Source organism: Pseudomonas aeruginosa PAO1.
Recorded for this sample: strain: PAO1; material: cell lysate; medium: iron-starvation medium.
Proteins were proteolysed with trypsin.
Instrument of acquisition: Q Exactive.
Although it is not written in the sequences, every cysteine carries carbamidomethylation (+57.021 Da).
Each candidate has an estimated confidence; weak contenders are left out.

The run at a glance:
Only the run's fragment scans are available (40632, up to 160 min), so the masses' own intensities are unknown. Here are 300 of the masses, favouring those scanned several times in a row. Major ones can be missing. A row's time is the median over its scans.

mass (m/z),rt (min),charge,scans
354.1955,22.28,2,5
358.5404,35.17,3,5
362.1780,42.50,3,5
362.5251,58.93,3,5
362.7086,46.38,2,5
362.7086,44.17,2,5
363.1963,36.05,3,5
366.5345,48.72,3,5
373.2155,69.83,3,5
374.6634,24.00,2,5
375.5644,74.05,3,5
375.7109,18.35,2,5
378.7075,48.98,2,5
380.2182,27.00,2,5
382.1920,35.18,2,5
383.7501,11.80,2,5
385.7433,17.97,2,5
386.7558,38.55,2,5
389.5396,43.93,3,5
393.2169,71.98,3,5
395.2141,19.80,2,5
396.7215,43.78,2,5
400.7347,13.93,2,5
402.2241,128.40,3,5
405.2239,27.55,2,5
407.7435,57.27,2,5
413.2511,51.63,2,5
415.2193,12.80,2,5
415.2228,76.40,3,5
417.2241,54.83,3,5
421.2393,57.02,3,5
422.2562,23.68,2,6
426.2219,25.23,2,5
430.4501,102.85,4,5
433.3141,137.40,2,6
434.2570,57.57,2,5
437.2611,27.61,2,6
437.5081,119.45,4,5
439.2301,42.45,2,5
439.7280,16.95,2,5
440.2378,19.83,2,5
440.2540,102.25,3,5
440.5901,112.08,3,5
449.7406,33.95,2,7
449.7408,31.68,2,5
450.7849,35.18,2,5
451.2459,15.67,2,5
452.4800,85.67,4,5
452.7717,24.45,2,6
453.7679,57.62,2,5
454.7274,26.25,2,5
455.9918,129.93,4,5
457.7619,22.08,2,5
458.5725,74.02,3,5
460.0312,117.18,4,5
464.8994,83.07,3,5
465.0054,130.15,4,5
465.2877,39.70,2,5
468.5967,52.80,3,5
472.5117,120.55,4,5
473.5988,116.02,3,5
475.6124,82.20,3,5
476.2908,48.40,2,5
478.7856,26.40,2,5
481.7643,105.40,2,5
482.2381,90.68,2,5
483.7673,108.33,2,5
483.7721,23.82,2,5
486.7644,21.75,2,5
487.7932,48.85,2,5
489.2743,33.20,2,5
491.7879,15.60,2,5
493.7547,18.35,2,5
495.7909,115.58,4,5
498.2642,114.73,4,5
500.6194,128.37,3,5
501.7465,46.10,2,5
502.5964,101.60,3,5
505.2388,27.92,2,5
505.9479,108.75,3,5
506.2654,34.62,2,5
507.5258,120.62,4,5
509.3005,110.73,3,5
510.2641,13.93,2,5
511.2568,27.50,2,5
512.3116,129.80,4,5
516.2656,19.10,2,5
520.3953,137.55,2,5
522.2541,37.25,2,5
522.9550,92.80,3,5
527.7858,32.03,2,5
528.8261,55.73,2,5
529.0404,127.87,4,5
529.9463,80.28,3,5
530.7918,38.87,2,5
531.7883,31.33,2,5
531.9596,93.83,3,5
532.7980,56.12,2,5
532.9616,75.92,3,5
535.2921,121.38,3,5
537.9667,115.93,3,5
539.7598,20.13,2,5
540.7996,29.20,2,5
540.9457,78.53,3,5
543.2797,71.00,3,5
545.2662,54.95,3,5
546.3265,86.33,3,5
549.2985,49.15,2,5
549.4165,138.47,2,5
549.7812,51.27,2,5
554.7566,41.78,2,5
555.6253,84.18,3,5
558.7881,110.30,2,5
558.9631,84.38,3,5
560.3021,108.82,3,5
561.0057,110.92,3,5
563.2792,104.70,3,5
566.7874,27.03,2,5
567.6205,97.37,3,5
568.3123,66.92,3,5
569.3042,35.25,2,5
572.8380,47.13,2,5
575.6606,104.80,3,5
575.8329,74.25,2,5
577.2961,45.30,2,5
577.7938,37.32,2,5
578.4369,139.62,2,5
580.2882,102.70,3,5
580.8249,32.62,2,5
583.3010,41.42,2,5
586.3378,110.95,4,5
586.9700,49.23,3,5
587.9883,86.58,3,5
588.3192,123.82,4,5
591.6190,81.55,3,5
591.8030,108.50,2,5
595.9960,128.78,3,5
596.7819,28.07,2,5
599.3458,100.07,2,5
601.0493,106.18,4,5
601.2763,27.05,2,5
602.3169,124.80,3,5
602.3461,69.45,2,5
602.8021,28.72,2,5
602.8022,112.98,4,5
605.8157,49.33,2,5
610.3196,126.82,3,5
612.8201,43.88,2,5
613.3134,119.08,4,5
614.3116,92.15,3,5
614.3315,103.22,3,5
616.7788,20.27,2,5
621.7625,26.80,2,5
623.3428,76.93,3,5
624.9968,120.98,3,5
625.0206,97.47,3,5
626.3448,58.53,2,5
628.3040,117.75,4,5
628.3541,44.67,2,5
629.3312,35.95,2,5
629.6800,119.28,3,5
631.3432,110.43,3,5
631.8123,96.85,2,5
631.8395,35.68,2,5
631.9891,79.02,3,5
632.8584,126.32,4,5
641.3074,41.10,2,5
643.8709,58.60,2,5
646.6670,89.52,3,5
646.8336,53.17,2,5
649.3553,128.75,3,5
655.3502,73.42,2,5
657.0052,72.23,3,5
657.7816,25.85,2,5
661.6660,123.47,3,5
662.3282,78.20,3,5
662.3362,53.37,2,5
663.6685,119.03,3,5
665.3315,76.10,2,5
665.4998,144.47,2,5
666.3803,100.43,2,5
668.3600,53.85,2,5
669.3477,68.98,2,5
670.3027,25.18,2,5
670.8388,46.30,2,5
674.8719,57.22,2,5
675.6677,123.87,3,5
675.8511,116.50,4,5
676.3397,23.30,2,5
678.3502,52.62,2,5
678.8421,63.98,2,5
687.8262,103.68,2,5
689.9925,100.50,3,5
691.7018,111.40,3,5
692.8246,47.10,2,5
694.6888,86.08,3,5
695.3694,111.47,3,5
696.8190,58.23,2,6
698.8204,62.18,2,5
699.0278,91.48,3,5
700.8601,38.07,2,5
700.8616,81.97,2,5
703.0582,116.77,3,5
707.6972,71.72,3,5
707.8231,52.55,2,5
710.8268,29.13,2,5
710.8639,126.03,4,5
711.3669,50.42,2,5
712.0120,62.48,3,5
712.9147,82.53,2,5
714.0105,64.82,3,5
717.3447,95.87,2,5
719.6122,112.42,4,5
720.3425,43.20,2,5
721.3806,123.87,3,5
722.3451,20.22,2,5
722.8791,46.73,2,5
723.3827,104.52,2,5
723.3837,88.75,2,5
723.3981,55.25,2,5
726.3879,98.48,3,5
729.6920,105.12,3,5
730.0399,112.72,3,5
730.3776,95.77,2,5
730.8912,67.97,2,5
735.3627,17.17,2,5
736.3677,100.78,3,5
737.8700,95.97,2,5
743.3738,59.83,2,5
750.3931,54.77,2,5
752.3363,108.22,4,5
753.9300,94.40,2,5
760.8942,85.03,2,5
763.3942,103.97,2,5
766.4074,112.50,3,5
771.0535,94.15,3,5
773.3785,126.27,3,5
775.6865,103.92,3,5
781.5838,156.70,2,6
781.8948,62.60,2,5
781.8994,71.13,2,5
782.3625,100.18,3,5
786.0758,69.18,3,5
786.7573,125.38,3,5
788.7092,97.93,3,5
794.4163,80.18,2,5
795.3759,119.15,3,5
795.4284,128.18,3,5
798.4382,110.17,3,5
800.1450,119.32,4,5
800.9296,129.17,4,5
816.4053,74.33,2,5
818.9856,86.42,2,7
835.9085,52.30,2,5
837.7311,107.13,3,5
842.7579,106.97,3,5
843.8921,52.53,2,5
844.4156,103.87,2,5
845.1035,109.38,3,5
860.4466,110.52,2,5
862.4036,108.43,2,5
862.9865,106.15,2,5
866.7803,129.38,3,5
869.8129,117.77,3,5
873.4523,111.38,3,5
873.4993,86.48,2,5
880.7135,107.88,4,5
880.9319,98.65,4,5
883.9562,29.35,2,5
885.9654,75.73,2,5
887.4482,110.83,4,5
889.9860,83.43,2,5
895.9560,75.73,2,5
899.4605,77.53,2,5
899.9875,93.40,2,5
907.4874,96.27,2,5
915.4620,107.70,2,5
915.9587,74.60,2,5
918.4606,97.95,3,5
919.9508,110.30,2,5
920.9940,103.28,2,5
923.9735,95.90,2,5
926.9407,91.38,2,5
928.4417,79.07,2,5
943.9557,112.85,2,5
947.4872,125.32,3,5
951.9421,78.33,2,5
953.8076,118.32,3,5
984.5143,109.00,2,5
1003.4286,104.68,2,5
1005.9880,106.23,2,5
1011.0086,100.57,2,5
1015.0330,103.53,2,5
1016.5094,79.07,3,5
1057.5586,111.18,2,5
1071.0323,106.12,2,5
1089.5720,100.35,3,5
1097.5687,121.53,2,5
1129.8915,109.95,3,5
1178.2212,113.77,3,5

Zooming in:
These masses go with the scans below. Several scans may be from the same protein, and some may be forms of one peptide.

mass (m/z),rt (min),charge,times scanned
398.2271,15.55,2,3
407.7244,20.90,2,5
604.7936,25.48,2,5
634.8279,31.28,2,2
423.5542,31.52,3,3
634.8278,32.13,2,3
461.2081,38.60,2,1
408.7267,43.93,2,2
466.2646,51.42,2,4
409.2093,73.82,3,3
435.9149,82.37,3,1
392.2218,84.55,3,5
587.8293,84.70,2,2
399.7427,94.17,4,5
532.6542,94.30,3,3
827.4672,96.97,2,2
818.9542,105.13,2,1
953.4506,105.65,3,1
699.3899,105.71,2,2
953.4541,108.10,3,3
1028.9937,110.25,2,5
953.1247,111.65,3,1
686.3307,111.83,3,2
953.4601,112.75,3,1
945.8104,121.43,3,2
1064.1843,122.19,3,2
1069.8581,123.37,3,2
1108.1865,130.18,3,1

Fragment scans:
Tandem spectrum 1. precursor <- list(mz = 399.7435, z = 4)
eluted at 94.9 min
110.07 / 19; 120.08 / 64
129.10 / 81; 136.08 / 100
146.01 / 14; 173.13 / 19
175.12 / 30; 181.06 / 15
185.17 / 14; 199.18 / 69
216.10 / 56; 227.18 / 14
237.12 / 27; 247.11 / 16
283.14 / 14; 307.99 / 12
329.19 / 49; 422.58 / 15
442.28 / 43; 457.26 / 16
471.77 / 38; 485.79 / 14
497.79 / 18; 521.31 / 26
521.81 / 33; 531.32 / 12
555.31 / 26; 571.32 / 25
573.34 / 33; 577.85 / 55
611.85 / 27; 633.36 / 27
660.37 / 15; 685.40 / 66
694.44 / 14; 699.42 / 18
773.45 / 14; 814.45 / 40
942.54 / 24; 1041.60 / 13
Peptide call: IISQLVKDKELGPR
Posterior probability: 99%
Interpreted peaks: 175.12 (y1); 329.19 (y3); 442.28 (y4); 571.32 (y5); 699.42 (y6); 814.45 (y7); 942.54 (y8); 471.77 (y8^2); 1041.60 (y9); 521.31 (y9^2); 685.40 (y12^2); 457.26 (y12^3); 227.18 (b2); 577.85 (b10^2); 633.36 (y11-17^2); 199.18 (a2); 216.10 (internal-SQ); 521.81 (y9^2 iso1)

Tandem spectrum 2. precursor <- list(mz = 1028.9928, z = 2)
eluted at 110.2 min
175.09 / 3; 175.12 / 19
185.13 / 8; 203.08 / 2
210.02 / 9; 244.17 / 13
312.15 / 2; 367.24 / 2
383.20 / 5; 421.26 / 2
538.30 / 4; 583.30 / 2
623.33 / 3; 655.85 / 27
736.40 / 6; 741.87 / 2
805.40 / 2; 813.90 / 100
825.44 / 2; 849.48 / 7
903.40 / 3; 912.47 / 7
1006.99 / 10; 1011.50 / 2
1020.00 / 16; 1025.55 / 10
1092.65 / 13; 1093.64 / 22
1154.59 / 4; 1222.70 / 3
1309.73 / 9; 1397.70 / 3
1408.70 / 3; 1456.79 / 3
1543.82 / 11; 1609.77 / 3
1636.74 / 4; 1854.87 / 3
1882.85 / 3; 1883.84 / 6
Peptide call: AMLDGSGDREISTTMAFVR
Posterior probability: 99%
Interpreted peaks: 175.12 (y1); 421.26 (y3); 623.33 (y5); 825.44 (y7); 912.47 (y8); 1025.55 (y9); 1154.59 (y10); 655.85 (y11^2); 741.87 (y13^2); 813.90 (y15^2); 1854.87 (y17); 203.08 (b2); 903.40 (b9); 1636.74 (b16); 1882.85 (b18); 1408.70 (y12-17); 1609.77 (y15-17); 175.09 (a2); 1020.00 (parent-18^2)

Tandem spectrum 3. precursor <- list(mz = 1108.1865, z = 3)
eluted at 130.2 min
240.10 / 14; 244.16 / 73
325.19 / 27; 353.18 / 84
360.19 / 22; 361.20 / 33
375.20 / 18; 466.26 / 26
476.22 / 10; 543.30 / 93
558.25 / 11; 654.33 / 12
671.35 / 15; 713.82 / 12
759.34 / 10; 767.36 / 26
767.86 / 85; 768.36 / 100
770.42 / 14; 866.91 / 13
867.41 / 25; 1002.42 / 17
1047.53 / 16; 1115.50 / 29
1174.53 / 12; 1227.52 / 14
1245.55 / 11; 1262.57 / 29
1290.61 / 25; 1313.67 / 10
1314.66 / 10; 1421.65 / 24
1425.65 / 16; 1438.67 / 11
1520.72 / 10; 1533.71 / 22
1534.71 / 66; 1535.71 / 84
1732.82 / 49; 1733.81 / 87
Peptide call: QMIEEQQDIFYYITVMNENYVQPAMPK
Posterior probability: 99%
Interpreted peaks: 244.16 (y2); 375.20 (y3); 543.30 (y5); 671.35 (y6); 770.42 (y7); 1047.53 (y9); 1290.61 (y11); 1421.65 (y12); 1520.72 (y13); 759.34 (b6); 1002.42 (b8); 1115.50 (b9); 1262.57 (b10); 654.33 (y6-17); 1245.55 (b10-17); 325.19 (internal-VQP)

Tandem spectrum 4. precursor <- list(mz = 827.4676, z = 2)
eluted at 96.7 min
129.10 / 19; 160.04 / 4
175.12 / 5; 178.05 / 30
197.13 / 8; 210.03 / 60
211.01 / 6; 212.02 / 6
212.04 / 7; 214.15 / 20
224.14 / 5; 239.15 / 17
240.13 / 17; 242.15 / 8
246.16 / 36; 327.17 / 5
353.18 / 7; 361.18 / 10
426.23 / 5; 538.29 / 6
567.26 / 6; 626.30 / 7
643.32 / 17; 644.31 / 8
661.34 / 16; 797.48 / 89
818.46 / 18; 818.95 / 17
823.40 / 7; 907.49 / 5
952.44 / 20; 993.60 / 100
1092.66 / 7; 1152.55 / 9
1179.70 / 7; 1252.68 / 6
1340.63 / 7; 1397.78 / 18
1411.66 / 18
Peptide call: QKSMSVPVPPLETLK
Posterior probability: 90%
Interpreted peaks: 797.48 (y7); 993.60 (y9); 1092.66 (y10); 1179.70 (y11); 1397.78 (y13); 661.34 (b6); 129.10 (y1-18); 239.15 (b2-18); 240.13 (b2-17); 327.17 (b3-17); 643.32 (b6-18); 644.31 (b6-17); 818.46 (parent-18^2); 818.95 (parent-17^2); 197.13 (internal-VP); 538.29 (internal-PPLET)

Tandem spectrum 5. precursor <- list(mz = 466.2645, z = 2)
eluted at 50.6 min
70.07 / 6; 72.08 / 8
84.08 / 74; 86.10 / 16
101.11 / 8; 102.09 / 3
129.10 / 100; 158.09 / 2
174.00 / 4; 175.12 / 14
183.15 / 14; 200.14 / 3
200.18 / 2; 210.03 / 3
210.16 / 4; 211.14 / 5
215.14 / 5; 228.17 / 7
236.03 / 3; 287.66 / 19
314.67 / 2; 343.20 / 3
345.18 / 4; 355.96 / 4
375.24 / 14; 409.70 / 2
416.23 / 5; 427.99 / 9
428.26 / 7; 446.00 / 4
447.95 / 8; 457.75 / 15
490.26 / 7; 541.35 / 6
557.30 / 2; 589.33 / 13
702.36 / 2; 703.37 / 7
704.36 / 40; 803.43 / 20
Peptide call: KVDVDSLR
Posterior probability: 99%
Interpreted peaks: 175.12 (y1); 375.24 (y3); 490.26 (y4); 589.33 (y5); 704.36 (y6); 803.43 (y7); 228.17 (b2); 343.20 (b3); 557.30 (b5); 158.09 (y1-17); 210.16 (b2-18); 211.14 (b2-17); 101.11 (a1); 200.18 (a2); 457.75 (parent-17^2); 72.08 (immonium V); 84.08 (immonium K-17); 86.10 (immonium L/I)

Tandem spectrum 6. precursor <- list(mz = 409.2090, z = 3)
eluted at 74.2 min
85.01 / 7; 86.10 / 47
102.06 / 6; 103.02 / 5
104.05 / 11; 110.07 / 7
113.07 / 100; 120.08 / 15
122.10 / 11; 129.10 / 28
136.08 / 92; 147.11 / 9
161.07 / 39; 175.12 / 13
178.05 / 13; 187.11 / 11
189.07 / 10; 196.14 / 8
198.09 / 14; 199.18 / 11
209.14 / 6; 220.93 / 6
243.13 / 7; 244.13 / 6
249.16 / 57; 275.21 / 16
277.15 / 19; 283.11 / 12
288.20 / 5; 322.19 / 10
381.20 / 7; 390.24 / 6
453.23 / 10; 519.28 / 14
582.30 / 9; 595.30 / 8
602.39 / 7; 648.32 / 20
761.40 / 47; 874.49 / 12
Peptide call: GMYLLEEDKK
Posterior probability: 99%
Interpreted peaks: 147.11 (y1); 275.21 (y2); 390.24 (y3); 519.28 (y4); 648.32 (y5); 761.40 (y6); 381.20 (y6^2); 874.49 (y7); 189.07 (b2); 129.10 (y1-18); 187.11 (y3-17^2); 161.07 (a2); 243.13 (internal-LE); 244.13 (internal-DK); 249.16 (internal-YL-28); 277.15 (internal-YL); 86.10 (immonium L/I); 102.06 (immonium E); 104.05 (immonium M); 136.08 (immonium Y)

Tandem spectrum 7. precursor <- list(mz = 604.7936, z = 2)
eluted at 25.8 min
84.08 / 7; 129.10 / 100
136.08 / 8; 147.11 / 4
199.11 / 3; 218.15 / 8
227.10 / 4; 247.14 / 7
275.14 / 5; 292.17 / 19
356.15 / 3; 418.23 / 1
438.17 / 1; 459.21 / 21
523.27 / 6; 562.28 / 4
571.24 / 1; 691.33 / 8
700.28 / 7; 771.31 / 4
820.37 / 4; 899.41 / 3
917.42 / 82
Peptide call: YKPEEGSAEAK
Posterior probability: 99%
Interpreted peaks: 147.11 (y1); 218.15 (y2); 418.23 (y4); 562.28 (y6); 691.33 (y7); 820.37 (y8); 917.42 (y9); 459.21 (y9^2); 523.27 (y10^2); 292.17 (b2); 129.10 (y1-18); 899.41 (y9-18); 275.14 (b2-17); 199.11 (internal-PE-28); 227.10 (internal-PE); 356.15 (internal-PEE); 571.24 (internal-PEEGSA); 84.08 (immonium K-17); 136.08 (immonium Y)

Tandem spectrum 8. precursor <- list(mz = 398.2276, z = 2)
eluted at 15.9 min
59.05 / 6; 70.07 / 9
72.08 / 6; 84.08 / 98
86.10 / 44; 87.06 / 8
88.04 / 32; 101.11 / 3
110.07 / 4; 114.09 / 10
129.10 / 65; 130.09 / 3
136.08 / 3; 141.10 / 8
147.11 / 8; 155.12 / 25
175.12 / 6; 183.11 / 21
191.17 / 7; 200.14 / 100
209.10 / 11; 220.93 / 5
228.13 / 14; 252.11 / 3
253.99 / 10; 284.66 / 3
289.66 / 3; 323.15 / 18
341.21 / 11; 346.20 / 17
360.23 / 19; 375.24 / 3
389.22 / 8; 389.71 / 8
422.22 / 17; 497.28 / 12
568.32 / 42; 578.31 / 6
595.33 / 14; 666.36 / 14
Peptide call: NIAHNVK
Posterior probability: 99%
Interpreted peaks: 147.11 (y1); 360.23 (y3); 497.28 (y4); 568.32 (y5); 284.66 (y5^2); 341.21 (y6^2); 228.13 (b2); 129.10 (y1-18); 130.09 (y1-17); 87.06 (a1); 200.14 (a2); 389.71 (parent-17^2); 209.10 (internal-AH); 252.11 (internal-HN); 323.15 (internal-AHN); 422.22 (internal-AHNV); 72.08 (immonium V); 84.08 (immonium K-17); 86.10 (immonium L/I); 101.11 (immonium K); 110.07 (immonium H)

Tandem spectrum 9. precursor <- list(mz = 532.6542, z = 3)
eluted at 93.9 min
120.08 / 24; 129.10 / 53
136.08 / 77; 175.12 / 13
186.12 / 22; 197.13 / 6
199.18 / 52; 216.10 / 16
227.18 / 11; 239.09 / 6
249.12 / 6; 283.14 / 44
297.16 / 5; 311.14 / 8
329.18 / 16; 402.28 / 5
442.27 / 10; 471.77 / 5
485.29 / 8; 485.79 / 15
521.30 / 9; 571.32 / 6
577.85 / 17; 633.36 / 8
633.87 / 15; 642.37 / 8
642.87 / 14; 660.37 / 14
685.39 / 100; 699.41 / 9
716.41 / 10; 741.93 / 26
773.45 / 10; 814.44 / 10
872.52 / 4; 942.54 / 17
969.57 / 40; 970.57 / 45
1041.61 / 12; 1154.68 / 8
The same neutral mass as scan 1, at another charge. The peaks in common include that scan's y5, y6, y7, y8, y8^2, y9, y9^2 and y12^2.
Peptide call: IISQLVKDKELGPR
Posterior probability: 99%
Interpreted peaks: 175.12 (y1); 571.32 (y5); 699.41 (y6); 814.44 (y7); 942.54 (y8); 471.77 (y8^2); 1041.61 (y9); 521.30 (y9^2); 685.39 (y12^2); 741.93 (y13^2); 227.18 (b2); 1154.68 (b10); 577.85 (b10^2); 633.36 (y11-17^2); 199.18 (a2); 216.10 (internal-SQ); 329.18 (internal-ISQ)
Another precursor seems to contribute: YFEGKPVIEEVKR (3+, m/z 531.96): 311.14 (b2); 402.28 (y3); 660.37 (y5); 773.45 (y6); 872.52 (y7); 969.57 (y8)

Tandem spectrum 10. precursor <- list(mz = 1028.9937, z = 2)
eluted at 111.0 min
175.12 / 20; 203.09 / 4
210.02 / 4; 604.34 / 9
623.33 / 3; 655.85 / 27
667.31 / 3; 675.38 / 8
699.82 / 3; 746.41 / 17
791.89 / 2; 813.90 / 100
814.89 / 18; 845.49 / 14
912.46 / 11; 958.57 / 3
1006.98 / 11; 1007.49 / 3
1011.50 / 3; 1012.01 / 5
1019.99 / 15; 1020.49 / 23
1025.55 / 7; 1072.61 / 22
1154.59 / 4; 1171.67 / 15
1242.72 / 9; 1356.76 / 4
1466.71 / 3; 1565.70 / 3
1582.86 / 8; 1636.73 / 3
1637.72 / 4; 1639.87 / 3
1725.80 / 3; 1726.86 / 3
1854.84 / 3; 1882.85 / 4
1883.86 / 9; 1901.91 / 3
Same precursor as scan 2. Shared peaks include that scan's b18, y1, y5, y8, y9, y10, y11^2 and y15^2.
Peptide call: AMLDGSGDREISTTMAFVR
Posterior probability: 99%
Interpreted peaks: 175.12 (y1); 623.33 (y5); 912.46 (y8); 1025.55 (y9); 1154.59 (y10); 655.85 (y11^2); 813.90 (y15^2); 203.09 (b2); 667.31 (b13^2); 1565.70 (b15); 1636.73 (b16); 1882.85 (b18); 1019.99 (parent-18^2); 1020.49 (parent-17^2); 1637.72 (b16 iso1); 1883.86 (b18 iso1)
Another precursor seems to contribute: VMTSGPENAVNLVAAGSTLAR (2+, m/z 1029.54): 604.34 (y6); 675.38 (y7); 746.41 (y8); 845.49 (y9); 958.57 (y10); 1072.61 (y11); 1171.67 (y12); 1242.72 (y13); 1356.76 (y14); 1582.86 (y16); 1639.87 (y17)

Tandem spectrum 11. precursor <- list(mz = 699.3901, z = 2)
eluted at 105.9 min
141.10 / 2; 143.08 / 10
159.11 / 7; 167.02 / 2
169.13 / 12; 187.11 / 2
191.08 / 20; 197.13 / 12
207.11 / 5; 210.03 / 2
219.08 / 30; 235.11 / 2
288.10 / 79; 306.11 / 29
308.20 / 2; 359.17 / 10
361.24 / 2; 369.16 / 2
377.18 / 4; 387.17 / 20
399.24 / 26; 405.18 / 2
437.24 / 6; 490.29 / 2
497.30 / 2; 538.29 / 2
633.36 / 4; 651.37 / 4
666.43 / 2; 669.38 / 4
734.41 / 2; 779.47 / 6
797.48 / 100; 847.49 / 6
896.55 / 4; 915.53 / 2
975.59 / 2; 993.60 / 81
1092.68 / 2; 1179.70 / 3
Relative to scan 4, the neutral mass is about 256.15 Da lighter. Shared peaks include scan 4's y7, y9 and y11. Moved by the same mass: that scan's b6 to 405.18 (b4 here).
Peptide call: SMSVPVPPLETLK
Posterior probability: 99%
Interpreted peaks: 361.24 (y3); 490.29 (y4); 797.48 (y7); 399.24 (y7^2); 896.55 (y8); 993.60 (y9); 497.30 (y9^2); 1179.70 (y11); 219.08 (b2); 306.11 (b3); 405.18 (b4); 779.47 (y7-18); 975.59 (y9-18); 288.10 (b3-18); 387.17 (b4-18); 191.08 (a2); 377.18 (a4); 159.11 (internal-SV-28); 169.13 (internal-VP-28); 187.11 (internal-SV); 197.13 (internal-VP); 308.20 (internal-PPL); 437.24 (internal-PPLE); 538.29 (internal-PPLET); 633.36 (internal-PVPPLE); 651.37 (internal-PPLETL)

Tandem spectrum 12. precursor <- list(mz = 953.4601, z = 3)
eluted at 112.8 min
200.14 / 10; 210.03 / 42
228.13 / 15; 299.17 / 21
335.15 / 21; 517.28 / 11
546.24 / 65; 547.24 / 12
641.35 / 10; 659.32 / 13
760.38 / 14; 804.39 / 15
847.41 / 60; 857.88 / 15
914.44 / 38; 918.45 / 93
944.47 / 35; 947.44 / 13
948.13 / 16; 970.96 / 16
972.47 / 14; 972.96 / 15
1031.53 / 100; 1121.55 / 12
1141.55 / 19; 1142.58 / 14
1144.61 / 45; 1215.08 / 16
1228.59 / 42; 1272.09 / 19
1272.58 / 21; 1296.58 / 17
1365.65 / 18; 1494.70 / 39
Peptide call: TTLN[+0.9840]GEGLQHEDGHSHLLASTIPNCR
Posterior probability: 98%
Interpreted peaks: 335.15 (y2); 546.24 (y4); 659.32 (y5); 760.38 (y6); 847.41 (y7); 918.45 (y8); 1031.53 (y9); 1144.61 (y10); 641.35 (y11^2); 972.47 (y17^2); 1121.55 (y20^2); 1272.09 (y23^2); 1296.58 (b12); 857.88 (b16^2); 970.96 (b18^2); 947.44 (parent-18^3); 299.17 (internal-GLQ)

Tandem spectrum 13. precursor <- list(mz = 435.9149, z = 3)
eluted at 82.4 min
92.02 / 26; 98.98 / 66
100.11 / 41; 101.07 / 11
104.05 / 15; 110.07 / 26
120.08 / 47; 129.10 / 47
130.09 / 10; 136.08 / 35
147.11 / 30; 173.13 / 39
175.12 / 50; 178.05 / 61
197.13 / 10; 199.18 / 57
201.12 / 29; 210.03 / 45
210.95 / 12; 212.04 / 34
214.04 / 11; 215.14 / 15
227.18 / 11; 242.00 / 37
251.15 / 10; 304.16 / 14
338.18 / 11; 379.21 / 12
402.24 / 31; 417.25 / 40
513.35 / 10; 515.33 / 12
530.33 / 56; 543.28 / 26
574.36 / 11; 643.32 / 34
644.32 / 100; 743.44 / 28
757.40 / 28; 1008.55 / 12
Peptide call: MDKTVTVLIER at M+1
Posterior probability: 80%
Could also be: another sequence or form [20%]
Interpreted peaks: 175.12 (y1); 304.16 (y2); 417.25 (y3); 530.33 (y4); 757.40 (b7-18); 104.05 (immonium M)

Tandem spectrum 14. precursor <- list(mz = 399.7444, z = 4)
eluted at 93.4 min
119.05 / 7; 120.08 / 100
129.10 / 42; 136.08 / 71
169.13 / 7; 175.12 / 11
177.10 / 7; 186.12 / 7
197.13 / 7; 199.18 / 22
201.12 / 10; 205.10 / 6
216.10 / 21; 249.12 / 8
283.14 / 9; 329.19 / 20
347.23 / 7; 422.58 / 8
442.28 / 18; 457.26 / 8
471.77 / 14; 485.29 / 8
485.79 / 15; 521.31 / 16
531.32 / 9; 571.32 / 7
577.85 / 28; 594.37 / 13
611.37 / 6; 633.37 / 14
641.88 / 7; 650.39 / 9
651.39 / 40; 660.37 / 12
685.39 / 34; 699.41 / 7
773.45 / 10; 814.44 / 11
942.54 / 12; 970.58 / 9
The same precursor as scan 1. The peaks in common include that scan's y5, y6, y7, y8, y8^2, y9^2, y12^2 and y12^3.
Peptide call: IISQLVKDKELGPR
Posterior probability: 99%
Interpreted peaks: 175.12 (y1); 329.19 (y3); 442.28 (y4); 571.32 (y5); 699.41 (y6); 814.44 (y7); 942.54 (y8); 471.77 (y8^2); 521.31 (y9^2); 641.88 (y11^2); 685.39 (y12^2); 457.26 (y12^3); 577.85 (b10^2); 633.37 (y11-17^2); 199.18 (a2)

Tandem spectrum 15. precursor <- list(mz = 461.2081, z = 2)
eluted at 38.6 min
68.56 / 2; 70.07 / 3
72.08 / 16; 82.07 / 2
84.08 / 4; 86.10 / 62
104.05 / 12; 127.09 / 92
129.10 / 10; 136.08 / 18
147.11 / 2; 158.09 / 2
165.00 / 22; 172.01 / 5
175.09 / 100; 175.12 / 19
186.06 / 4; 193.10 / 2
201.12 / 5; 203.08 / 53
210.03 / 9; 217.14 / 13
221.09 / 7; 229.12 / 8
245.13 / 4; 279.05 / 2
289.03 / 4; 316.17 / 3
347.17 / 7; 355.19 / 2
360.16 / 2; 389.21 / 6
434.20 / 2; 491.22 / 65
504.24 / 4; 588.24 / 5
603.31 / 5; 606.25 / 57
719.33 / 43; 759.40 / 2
Peptide call: AMLDGSGDR
Posterior probability: 99%
Interpreted peaks: 175.12 (y1); 347.17 (y3); 434.20 (y4); 491.22 (y5); 606.25 (y6); 719.33 (y7); 203.08 (b2); 316.17 (b3); 158.09 (y1-17); 588.24 (y6-18); 175.09 (a2); 201.12 (internal-LD-28); 217.14 (internal-ML-28); 229.12 (internal-LD); 245.13 (internal-ML); 86.10 (immonium L/I); 104.05 (immonium M)

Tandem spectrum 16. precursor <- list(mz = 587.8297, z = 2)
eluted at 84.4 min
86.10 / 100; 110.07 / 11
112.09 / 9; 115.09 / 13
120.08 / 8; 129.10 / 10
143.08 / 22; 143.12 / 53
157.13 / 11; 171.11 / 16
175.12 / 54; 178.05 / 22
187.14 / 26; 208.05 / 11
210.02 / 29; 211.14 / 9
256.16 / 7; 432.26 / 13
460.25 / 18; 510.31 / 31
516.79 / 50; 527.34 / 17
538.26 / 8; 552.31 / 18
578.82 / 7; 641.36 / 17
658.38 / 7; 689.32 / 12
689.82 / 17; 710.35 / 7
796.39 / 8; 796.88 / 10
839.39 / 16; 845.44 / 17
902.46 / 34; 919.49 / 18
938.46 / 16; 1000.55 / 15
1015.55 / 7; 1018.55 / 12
Peptide call: AALGGFMPVRR
Posterior probability: 99%
Interpreted peaks: 175.12 (y1); 527.34 (y4); 658.38 (y5); 919.49 (y8); 460.25 (y8^2); 516.79 (y9^2); 552.31 (y10^2); 143.08 (b2); 256.16 (b3); 1000.55 (b10); 510.31 (y4-17); 641.36 (y5-17); 845.44 (y7-17); 902.46 (y8-17); 1015.55 (y9-17); 115.09 (a2); 578.82 (parent-18^2); 86.10 (immonium L/I); 112.09 (immonium R-17); 120.08 (immonium F)
Another precursor seems to contribute: GITINTSHVEYDSAVR (3+, m/z 587.96): 171.11 (b2); 432.26 (y4); 710.35 (y6); 839.39 (y7); 938.46 (y8)

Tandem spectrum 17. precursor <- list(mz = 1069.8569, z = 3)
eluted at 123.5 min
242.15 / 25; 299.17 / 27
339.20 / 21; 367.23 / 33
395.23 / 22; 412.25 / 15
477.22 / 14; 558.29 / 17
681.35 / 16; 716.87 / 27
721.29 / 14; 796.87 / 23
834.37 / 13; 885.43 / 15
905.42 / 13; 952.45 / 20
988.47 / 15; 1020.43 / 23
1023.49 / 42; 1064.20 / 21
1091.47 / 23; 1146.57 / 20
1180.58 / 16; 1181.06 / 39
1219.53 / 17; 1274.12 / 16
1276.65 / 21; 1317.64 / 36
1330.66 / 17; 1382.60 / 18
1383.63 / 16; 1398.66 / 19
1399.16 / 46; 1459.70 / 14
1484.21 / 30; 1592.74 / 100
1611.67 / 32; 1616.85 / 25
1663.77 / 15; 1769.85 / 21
Peptide call: QLGIYSSVGQLYEPVDKDQVMFYREDK
Posterior probability: 60%
Could also be: another sequence or form [40%]
Interpreted peaks: 988.47 (y7); 1769.85 (y14); 885.43 (y14^2); 1180.58 (y19^2); 1398.66 (y23^2); 242.15 (b2); 299.17 (b3); 412.25 (b4); 395.23 (b4-17); 558.29 (b5-17); 1616.85 (b15-18); 1064.20 (parent-17^3); 1399.16 (y23^2 iso1)
Another precursor seems to contribute: MALIHGEAEAPLQALAPLYQADALEDCAAR (3+, m/z 1070.20): 477.22 (y4); 721.29 (y6); 834.37 (y7); 952.45 (b9); 1020.43 (y9); 1023.49 (b10); 1091.47 (y10); 1219.53 (y11); 1382.60 (y12); 1592.74 (y14); 1663.77 (y15)

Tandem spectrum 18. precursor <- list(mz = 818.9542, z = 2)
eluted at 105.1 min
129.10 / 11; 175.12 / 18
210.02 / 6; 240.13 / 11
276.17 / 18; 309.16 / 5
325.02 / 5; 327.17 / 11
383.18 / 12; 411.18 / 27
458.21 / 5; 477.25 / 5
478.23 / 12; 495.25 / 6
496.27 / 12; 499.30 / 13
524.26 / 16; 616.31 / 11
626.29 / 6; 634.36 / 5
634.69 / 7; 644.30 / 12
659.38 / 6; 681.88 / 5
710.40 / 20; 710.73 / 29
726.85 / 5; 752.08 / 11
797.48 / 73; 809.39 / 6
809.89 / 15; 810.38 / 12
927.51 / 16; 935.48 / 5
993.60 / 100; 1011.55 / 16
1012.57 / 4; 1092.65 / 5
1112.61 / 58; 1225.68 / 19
Compared with scan 4, the neutral mass is about 17.03 Da lighter. Shared peaks include that scan's y7, y9 and y10. Moved by the same mass: that scan's b6 to 644.30.
Peptide call: [-17.0265]-QKSMSVPVPPLETLK
Posterior probability: 90%
Interpreted peaks: 797.48 (y7); 993.60 (y9); 1092.65 (y10); 240.13 (b2); 327.17 (b3); 458.21 (b4); 644.30 (b6); 129.10 (y1-18); 309.16 (b3-18); 626.29 (b6-18); 616.31 (a6)

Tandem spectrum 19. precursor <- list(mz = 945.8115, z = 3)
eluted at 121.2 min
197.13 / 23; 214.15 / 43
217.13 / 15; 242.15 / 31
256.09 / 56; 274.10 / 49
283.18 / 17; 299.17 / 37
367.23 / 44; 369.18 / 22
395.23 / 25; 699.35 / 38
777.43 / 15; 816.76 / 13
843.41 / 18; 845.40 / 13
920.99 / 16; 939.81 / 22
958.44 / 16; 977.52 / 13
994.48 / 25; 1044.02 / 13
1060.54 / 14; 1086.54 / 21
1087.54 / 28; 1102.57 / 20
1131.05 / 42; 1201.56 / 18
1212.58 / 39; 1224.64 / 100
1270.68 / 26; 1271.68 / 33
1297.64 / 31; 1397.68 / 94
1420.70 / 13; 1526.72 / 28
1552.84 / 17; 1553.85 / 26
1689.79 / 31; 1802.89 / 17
Peptide call: QLGIYSSVGQLYEPVDKDQVMFYR
Posterior probability: 90%
Interpreted peaks: 843.41 (y6); 958.44 (y7); 1086.54 (y8); 1201.56 (y9); 1397.68 (y11); 699.35 (y11^2); 1526.72 (y12); 1689.79 (y13); 845.40 (y13^2); 1802.89 (y14); 994.48 (y16^2); 1044.02 (y17^2); 1087.54 (y18^2); 1131.05 (y19^2); 1212.58 (y20^2); 1297.64 (y22^2); 242.15 (b2); 299.17 (b3); 395.23 (b4-17); 1420.70 (b13-18); 214.15 (a2); 939.81 (parent-18^3); 197.13 (internal-PV)

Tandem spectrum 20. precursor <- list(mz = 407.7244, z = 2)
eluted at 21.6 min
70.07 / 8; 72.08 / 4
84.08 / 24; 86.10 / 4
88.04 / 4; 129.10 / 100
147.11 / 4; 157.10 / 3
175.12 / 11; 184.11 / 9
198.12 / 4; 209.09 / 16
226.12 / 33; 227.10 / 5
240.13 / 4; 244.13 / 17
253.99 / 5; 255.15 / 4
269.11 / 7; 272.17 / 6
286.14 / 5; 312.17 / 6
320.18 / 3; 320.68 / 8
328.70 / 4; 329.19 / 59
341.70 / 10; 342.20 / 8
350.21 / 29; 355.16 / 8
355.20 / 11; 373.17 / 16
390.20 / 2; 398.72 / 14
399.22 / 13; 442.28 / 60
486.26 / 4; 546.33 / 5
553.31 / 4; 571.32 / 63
Against scan 9, this peptide measures about 781.51 Da lighter. Recurring here: that scan's y1 and y5. Shifted by that mass: scan 9's b10 to 373.17 (b3 here).
Peptide call: DKELGPR
Posterior probability: 99%
Interpreted peaks: 175.12 (y1); 272.17 (y2); 329.19 (y3); 442.28 (y4); 571.32 (y5); 350.21 (y6^2); 244.13 (b2); 373.17 (b3); 486.26 (b4); 255.15 (y2-17); 312.17 (y3-17); 553.31 (y5-18); 341.70 (y6-17^2); 226.12 (b2-18); 227.10 (b2-17); 355.16 (b3-18); 88.04 (a1); 398.72 (parent-18^2); 399.22 (parent-17^2); 70.07 (immonium P); 84.08 (immonium K-17); 86.10 (immonium L/I)

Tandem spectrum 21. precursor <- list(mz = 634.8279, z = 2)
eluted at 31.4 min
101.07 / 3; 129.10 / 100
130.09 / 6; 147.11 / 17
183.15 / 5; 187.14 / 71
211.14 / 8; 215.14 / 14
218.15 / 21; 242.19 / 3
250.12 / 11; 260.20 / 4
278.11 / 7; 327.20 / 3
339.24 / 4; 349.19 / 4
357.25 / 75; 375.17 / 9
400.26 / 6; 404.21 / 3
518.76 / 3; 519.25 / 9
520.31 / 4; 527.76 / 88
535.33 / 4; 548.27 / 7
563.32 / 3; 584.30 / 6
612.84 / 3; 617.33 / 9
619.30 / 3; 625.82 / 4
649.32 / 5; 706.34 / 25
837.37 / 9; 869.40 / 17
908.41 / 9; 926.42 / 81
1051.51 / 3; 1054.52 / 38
Peptide call: TIKGYGTGSGEAK
Posterior probability: 99%
Interpreted peaks: 147.11 (y1); 218.15 (y2); 404.21 (y4); 548.27 (y6); 649.32 (y7); 706.34 (y8); 869.40 (y9); 926.42 (y10); 1054.52 (y11); 527.76 (y11^2); 584.30 (y12^2); 215.14 (b2); 400.26 (b4); 563.32 (b5); 1051.51 (b11); 129.10 (y1-18); 130.09 (y1-17); 908.41 (y10-18); 518.76 (y11-18^2); 519.25 (y11-17^2); 187.14 (a2); 535.33 (a5); 625.82 (parent-18^2); 242.19 (internal-IK); 278.11 (internal-GYG); 349.19 (internal-KGY)

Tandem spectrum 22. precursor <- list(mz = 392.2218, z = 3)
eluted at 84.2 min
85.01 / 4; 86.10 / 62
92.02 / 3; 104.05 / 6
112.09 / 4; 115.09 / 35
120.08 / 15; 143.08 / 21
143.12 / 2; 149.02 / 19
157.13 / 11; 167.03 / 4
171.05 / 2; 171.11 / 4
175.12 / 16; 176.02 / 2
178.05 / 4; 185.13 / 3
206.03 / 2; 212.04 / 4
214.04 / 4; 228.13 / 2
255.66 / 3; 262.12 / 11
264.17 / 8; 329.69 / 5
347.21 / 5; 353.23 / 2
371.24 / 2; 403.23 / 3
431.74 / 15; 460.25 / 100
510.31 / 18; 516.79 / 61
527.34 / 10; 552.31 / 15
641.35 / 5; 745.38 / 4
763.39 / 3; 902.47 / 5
Same neutral mass as scan 16, in a different charge state and at about the same time. The peaks in common include that scan's b2, y1, y4, y8^2, y9^2 and y10^2.
Peptide call: AALGGFMPVRR
Posterior probability: 99%
Interpreted peaks: 175.12 (y1); 527.34 (y4); 264.17 (y4^2); 329.69 (y5^2); 403.23 (y6^2); 431.74 (y7^2); 460.25 (y8^2); 516.79 (y9^2); 552.31 (y10^2); 143.08 (b2); 510.31 (y4-17); 255.66 (y4-17^2); 641.35 (y5-17); 902.47 (y8-17); 115.09 (a2); 143.12 (internal-LG-28); 157.13 (internal-AL-28); 171.11 (internal-LG); 185.13 (internal-AL); 228.13 (internal-LGG); 262.12 (internal-GGF); 353.23 (internal-PVR); 86.10 (immonium L/I); 104.05 (immonium M); 112.09 (immonium R-17); 120.08 (immonium F)

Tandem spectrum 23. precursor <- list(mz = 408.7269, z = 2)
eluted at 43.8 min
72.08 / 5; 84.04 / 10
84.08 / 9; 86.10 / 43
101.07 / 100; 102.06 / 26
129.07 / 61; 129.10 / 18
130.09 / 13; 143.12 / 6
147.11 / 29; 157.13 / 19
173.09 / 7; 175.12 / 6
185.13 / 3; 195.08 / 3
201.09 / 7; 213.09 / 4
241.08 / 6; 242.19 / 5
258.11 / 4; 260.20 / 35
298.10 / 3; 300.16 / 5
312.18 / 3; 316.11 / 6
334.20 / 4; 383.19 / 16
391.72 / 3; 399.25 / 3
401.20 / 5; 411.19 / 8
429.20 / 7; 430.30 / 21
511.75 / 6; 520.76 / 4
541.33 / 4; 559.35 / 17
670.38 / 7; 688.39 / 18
Peptide call: GAEEGIIK
Posterior probability: 99%
Interpreted peaks: 147.11 (y1); 260.20 (y2); 430.30 (y4); 559.35 (y5); 688.39 (y6); 129.07 (b2); 258.11 (b3); 129.10 (y1-18); 130.09 (y1-17); 242.19 (y2-18); 541.33 (y5-18); 670.38 (y6-18); 101.07 (a2); 173.09 (internal-AE-28); 201.09 (internal-AE); 298.10 (internal-EEG-18); 300.16 (internal-EGI); 316.11 (internal-EEG); 429.20 (internal-EEGI); 84.04 (immonium E-18); 84.08 (immonium K-17); 86.10 (immonium L/I); 102.06 (immonium E)

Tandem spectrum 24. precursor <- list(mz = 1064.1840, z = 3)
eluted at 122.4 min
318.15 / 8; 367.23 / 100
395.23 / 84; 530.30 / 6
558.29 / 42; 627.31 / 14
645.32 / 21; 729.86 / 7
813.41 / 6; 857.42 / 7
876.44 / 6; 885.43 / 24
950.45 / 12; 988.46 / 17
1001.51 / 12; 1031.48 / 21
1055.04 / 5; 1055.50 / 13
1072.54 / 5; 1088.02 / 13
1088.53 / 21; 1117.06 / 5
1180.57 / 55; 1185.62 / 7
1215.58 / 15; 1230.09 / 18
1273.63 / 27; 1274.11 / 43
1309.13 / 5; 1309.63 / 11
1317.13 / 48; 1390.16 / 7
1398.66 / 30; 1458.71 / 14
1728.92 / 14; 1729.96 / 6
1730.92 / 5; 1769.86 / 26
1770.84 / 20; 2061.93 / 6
Peptide call: [-17.0265]-QLGIYSSVGQLYEPVDKDQVMFYREDK
Posterior probability: 90%
Interpreted peaks: 857.42 (y6); 988.46 (y7); 1215.58 (y9); 1458.71 (y11); 729.86 (y11^2); 1769.86 (y14); 885.43 (y14^2); 1031.48 (y16^2); 1088.02 (y17^2); 1180.57 (y19^2); 1230.09 (y20^2); 1273.63 (y21^2); 1317.13 (y22^2); 1398.66 (y23^2); 395.23 (b4); 558.29 (b5); 645.32 (b6); 1390.16 (y23-17^2); 627.31 (b6-18); 813.41 (b8-18); 367.23 (a4); 530.30 (a5); 1088.53 (y17^2 iso1)

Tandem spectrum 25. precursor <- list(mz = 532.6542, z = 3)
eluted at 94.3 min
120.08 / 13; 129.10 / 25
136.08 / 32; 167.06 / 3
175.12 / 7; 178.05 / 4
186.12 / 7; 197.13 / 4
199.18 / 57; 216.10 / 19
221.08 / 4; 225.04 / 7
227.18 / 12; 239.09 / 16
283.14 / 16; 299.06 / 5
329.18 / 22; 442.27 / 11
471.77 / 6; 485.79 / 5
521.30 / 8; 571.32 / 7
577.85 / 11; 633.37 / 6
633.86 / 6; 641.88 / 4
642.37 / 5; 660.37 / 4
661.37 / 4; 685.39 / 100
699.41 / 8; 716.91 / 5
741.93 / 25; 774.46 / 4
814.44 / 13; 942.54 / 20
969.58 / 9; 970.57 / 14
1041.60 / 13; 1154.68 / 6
Same precursor as scan 9 and at about the same time. The peaks in common include scan 9's y6, y7, y8, y8^2, y9, y9^2, y12^2 and y13^2.
Peptide call: IISQLVKDKELGPR
Posterior probability: 99%
Interpreted peaks: 175.12 (y1); 571.32 (y5); 699.41 (y6); 814.44 (y7); 942.54 (y8); 471.77 (y8^2); 1041.60 (y9); 521.30 (y9^2); 641.88 (y11^2); 685.39 (y12^2); 741.93 (y13^2); 227.18 (b2); 1154.68 (b10); 577.85 (b10^2); 633.37 (y11-17^2); 199.18 (a2); 216.10 (internal-SQ); 329.18 (internal-ISQ); 633.86 (y11-17^2 iso1)

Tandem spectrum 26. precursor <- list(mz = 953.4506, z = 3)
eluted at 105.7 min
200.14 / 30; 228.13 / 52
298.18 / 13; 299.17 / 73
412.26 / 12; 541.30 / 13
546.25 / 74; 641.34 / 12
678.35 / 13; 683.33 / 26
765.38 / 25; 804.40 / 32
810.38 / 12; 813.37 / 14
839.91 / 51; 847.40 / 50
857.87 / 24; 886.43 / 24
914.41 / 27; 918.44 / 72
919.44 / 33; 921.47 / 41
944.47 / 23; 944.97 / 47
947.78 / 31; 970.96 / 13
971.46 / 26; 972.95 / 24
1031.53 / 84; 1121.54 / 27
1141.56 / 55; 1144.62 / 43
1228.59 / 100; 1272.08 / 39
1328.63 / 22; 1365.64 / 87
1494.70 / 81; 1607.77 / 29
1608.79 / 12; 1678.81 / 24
Same precursor as scan 12, but 7 min earlier. Recurring here: scan 12's y4, y7, y8, y9, y10, y11^2, y20^2 and y23^2.
Peptide call: TTLN[+0.9840]GEGLQHEDGHSHLLASTIPNCR
Posterior probability: 65%
Could also be: another sequence or form [35%]
Interpreted peaks: 546.25 (y4); 847.40 (y7); 918.44 (y8); 1031.53 (y9); 1144.62 (y10); 641.34 (y11^2); 1121.54 (y20^2); 1272.08 (y23^2); 1328.63 (y24^2); 857.87 (b16^2); 914.41 (b17^2); 970.96 (b18^2); 298.18 (b3-18); 947.78 (parent-17^3); 299.17 (internal-GLQ); 971.46 (b18^2 iso1)

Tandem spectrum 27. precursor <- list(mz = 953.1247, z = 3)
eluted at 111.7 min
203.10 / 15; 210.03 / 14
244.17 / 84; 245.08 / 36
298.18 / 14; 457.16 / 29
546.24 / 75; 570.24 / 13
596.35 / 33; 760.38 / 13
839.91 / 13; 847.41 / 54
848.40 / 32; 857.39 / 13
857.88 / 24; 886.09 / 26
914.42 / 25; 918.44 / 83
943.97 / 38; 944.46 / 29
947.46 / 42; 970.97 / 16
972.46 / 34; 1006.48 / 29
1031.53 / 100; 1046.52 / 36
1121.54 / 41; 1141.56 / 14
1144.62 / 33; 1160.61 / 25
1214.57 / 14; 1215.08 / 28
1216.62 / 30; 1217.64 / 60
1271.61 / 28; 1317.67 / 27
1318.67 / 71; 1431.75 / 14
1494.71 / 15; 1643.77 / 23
Relative to scan 12, the neutral mass is about 1.01 Da lighter. The peaks in common include that scan's y4, y6, y7, y8, y9, y10, y17^2 and y20^2. Moved by the same mass, divided by the ion's charge: that scan's b16^2 to 857.39, y23^2 to 1271.61.
Peptide call: TTLNGEGLQHEDGHSHLLASTIPNCR
Posterior probability: 90%
Interpreted peaks: 546.24 (y4); 760.38 (y6); 847.41 (y7); 918.44 (y8); 1031.53 (y9); 1144.62 (y10); 972.46 (y17^2); 1121.54 (y20^2); 1214.57 (y22^2); 1271.61 (y23^2); 203.10 (b2); 857.39 (b16^2); 298.18 (b3-18); 947.46 (parent-17^3); 245.08 (internal-ED); 857.88 (b16^2 iso1); 1215.08 (y22^2 iso1)

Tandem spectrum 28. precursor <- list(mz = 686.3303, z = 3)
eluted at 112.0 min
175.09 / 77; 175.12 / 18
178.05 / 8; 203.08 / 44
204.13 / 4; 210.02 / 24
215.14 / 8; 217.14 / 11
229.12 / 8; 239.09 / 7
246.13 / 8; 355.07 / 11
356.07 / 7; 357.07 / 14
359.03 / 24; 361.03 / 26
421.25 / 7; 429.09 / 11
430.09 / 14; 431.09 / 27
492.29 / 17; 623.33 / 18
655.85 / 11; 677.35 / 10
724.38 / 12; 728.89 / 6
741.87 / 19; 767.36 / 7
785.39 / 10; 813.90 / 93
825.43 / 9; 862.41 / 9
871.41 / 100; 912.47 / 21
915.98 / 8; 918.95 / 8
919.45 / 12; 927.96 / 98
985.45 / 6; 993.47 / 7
Same neutral mass as scan 2, at another charge, but 2 min later. Recurring here: that scan's y1, y3, y5, y7, y8, y11^2, y13^2 and y15^2.
Peptide call: AMLDGSGDREISTTMAFVR
Posterior probability: 99%
Interpreted peaks: 175.12 (y1); 421.25 (y3); 492.29 (y4); 623.33 (y5); 724.38 (y6); 825.43 (y7); 912.47 (y8); 655.85 (y11^2); 741.87 (y13^2); 785.39 (y14^2); 813.90 (y15^2); 871.41 (y16^2); 927.96 (y17^2); 993.47 (y18^2); 203.08 (b2); 862.41 (y16-18^2); 918.95 (y17-18^2); 919.45 (y17-17^2); 175.09 (a2); 229.12 (internal-LD)

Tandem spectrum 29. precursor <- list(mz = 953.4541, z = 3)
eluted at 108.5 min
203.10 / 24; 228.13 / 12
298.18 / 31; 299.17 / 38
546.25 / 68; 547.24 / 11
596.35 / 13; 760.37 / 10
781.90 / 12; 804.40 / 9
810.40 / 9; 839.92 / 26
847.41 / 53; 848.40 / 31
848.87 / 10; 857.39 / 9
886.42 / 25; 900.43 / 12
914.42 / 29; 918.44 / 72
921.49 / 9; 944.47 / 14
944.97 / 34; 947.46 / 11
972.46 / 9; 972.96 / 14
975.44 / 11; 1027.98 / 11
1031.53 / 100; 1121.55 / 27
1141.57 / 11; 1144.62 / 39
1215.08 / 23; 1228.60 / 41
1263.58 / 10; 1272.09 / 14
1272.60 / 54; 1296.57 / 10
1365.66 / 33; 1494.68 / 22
The same precursor as scan 12, but 4 min earlier. Shared peaks include that scan's y6, y7, y8, y9, y10, y17^2, y20^2 and y23^2.
Peptide call: TTLN[+0.9840]GEGLQHEDGHSHLLASTIPNCR
Posterior probability: 65%
Could also be: another sequence or form [35%]
Interpreted peaks: 546.25 (y4); 760.37 (y6); 847.41 (y7); 918.44 (y8); 1031.53 (y9); 1144.62 (y10); 781.90 (y14^2); 972.46 (y17^2); 1121.55 (y20^2); 1272.09 (y23^2); 848.40 (y23^3); 203.10 (b2); 1296.57 (b12); 914.42 (b17^2); 900.43 (y8-18); 1027.98 (y18-17^2); 1263.58 (y23-17^2); 298.18 (b3-18); 848.87 (b16-18^2); 947.46 (parent-18^3); 299.17 (internal-GLQ); 972.96 (y17^2 iso1)

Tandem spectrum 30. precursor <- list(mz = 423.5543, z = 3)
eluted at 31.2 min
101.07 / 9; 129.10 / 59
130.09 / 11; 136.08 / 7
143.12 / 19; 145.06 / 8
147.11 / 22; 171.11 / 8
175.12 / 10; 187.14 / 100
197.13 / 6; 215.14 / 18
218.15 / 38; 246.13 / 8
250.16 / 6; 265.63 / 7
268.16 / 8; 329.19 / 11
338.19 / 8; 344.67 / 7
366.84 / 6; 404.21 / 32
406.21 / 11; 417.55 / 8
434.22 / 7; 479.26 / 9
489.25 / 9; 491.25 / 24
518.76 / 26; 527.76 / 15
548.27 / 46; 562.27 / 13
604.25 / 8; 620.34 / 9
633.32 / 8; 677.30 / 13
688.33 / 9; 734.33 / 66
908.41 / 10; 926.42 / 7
Same neutral mass as scan 21, at another charge and at about the same time. Recurring here: that scan's b2, y1, y2, y4, y6, y10 and y11^2.
Peptide call: TIKGYGTGSGEAK
Posterior probability: 99%
Interpreted peaks: 147.11 (y1); 218.15 (y2); 404.21 (y4); 491.25 (y5); 246.13 (y5^2); 548.27 (y6); 926.42 (y10); 527.76 (y11^2); 215.14 (b2); 620.34 (b6); 129.10 (y1-18); 130.09 (y1-17); 265.63 (y6-18^2); 688.33 (y8-18); 344.67 (y8-18^2); 908.41 (y10-18); 518.76 (y11-18^2); 197.13 (b2-18); 187.14 (a2); 417.55 (parent-18^3); 145.06 (internal-GS); 406.21 (internal-KGYG); 136.08 (immonium Y)

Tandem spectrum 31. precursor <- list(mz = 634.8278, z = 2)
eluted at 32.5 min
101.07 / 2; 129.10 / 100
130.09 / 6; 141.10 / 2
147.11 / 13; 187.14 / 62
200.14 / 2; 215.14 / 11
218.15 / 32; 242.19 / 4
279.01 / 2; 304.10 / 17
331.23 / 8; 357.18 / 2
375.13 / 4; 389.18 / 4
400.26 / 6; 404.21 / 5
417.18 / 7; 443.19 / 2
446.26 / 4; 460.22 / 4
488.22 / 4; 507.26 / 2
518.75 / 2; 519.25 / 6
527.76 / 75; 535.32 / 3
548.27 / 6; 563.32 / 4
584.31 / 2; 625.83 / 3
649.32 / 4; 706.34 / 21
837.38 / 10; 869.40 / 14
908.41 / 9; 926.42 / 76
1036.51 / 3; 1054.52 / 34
Same neutral mass as scan 30, in a different charge state. Shared peaks include scan 30's b2, y1, y2, y4, y6, y10 and y11^2.
Peptide call: TIKGYGTGSGEAK
Posterior probability: 99%
Interpreted peaks: 147.11 (y1); 218.15 (y2); 404.21 (y4); 548.27 (y6); 649.32 (y7); 706.34 (y8); 869.40 (y9); 926.42 (y10); 1054.52 (y11); 527.76 (y11^2); 584.31 (y12^2); 215.14 (b2); 400.26 (b4); 563.32 (b5); 129.10 (y1-18); 130.09 (y1-17); 200.14 (y2-18); 908.41 (y10-18); 1036.51 (y11-18); 518.75 (y11-18^2); 519.25 (y11-17^2); 187.14 (a2); 535.32 (a5); 625.83 (parent-18^2); 242.19 (internal-IK)

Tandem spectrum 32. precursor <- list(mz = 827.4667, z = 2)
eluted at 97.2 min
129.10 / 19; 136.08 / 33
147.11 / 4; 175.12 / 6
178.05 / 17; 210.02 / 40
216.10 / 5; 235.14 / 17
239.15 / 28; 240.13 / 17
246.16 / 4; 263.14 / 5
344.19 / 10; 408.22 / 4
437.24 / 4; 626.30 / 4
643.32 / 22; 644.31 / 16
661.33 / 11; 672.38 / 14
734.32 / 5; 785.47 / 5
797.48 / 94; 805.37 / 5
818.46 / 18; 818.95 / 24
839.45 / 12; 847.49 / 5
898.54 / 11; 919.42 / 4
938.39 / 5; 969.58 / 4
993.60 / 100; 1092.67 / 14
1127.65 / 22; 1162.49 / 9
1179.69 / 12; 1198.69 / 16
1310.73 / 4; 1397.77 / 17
Same precursor as scan 4. The peaks in common include scan 4's b6, y7, y9, y10, y11 and y13.
Peptide call: QKSMSVPVPPLETLK
Posterior probability: 99%
Interpreted peaks: 147.11 (y1); 797.48 (y7); 993.60 (y9); 1092.67 (y10); 1179.69 (y11); 1310.73 (y12); 1397.77 (y13); 344.19 (b3); 661.33 (b6); 129.10 (y1-18); 239.15 (b2-18); 240.13 (b2-17); 643.32 (b6-18); 839.45 (b8-18); 818.46 (parent-18^2); 818.95 (parent-17^2); 437.24 (internal-PPLE)

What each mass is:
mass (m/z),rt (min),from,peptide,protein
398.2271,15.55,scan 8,NIAHNVK,aceE
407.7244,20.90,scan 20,DKELGPR,aceE
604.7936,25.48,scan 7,YKPEEGSAEAK,aceE
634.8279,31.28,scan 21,TIKGYGTGSGEAK,aceE
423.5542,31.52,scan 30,TIKGYGTGSGEAK,aceE
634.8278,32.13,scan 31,TIKGYGTGSGEAK,aceE
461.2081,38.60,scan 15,AMLDGSGDR,aceE
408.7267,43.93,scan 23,GAEEGIIK,aceE
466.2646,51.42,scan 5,KVDVDSLR,aceE
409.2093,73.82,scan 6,GMYLLEEDKK,aceE
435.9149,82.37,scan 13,MDKTVTVLIER at M+1 (uncertain),-
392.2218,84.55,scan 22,AALGGFMPVRR,aceE
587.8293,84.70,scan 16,AALGGFMPVRR,aceE
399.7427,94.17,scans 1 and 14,IISQLVKDKELGPR,aceE
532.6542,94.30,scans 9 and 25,IISQLVKDKELGPR,aceE
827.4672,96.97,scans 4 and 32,QKSMSVPVPPLETLK,aceE
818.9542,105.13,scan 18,[-17.0265]-QKSMSVPVPPLETLK,aceE
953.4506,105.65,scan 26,TTLN[+0.9840]GEGLQHEDGHSHLLASTIPNCR (uncertain),"aceE, if the peptide is right"
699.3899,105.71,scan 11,SMSVPVPPLETLK,aceE
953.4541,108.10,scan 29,TTLN[+0.9840]GEGLQHEDGHSHLLASTIPNCR (uncertain),"aceE, if the peptide is right"
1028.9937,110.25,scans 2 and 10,AMLDGSGDREISTTMAFVR,aceE
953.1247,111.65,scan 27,TTLNGEGLQHEDGHSHLLASTIPNCR,aceE
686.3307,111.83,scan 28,AMLDGSGDREISTTMAFVR,aceE
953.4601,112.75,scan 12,TTLN[+0.9840]GEGLQHEDGHSHLLASTIPNCR,aceE
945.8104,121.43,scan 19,QLGIYSSVGQLYEPVDKDQVMFYR,aceE
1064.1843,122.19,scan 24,[-17.0265]-QLGIYSSVGQLYEPVDKDQVMFYREDK,aceE
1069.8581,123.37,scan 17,QLGIYSSVGQLYEPVDKDQVMFYREDK (uncertain),"aceE, if the peptide is right"
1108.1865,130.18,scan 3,QMIEEQQDIFYYITVMNENYVQPAMPK,aceE

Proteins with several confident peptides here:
- Scans 1, 2, 3, 4, 5, 6, 7, 8, 9, 10, 11, 12, 14, 15, 16, 18, 19, 20, 21, 22, 23, 24, 25, 27, 28, 30, 31 and 32: 17 peptides of Pyruvate dehydrogenase E1 component (aceE, Q59637). These scans cover residues 385-412, 433-443, 450-508, 528-554, 625-650 and 670-714 of its 882 residues. Scans 17, 26 and 29 may belong here too.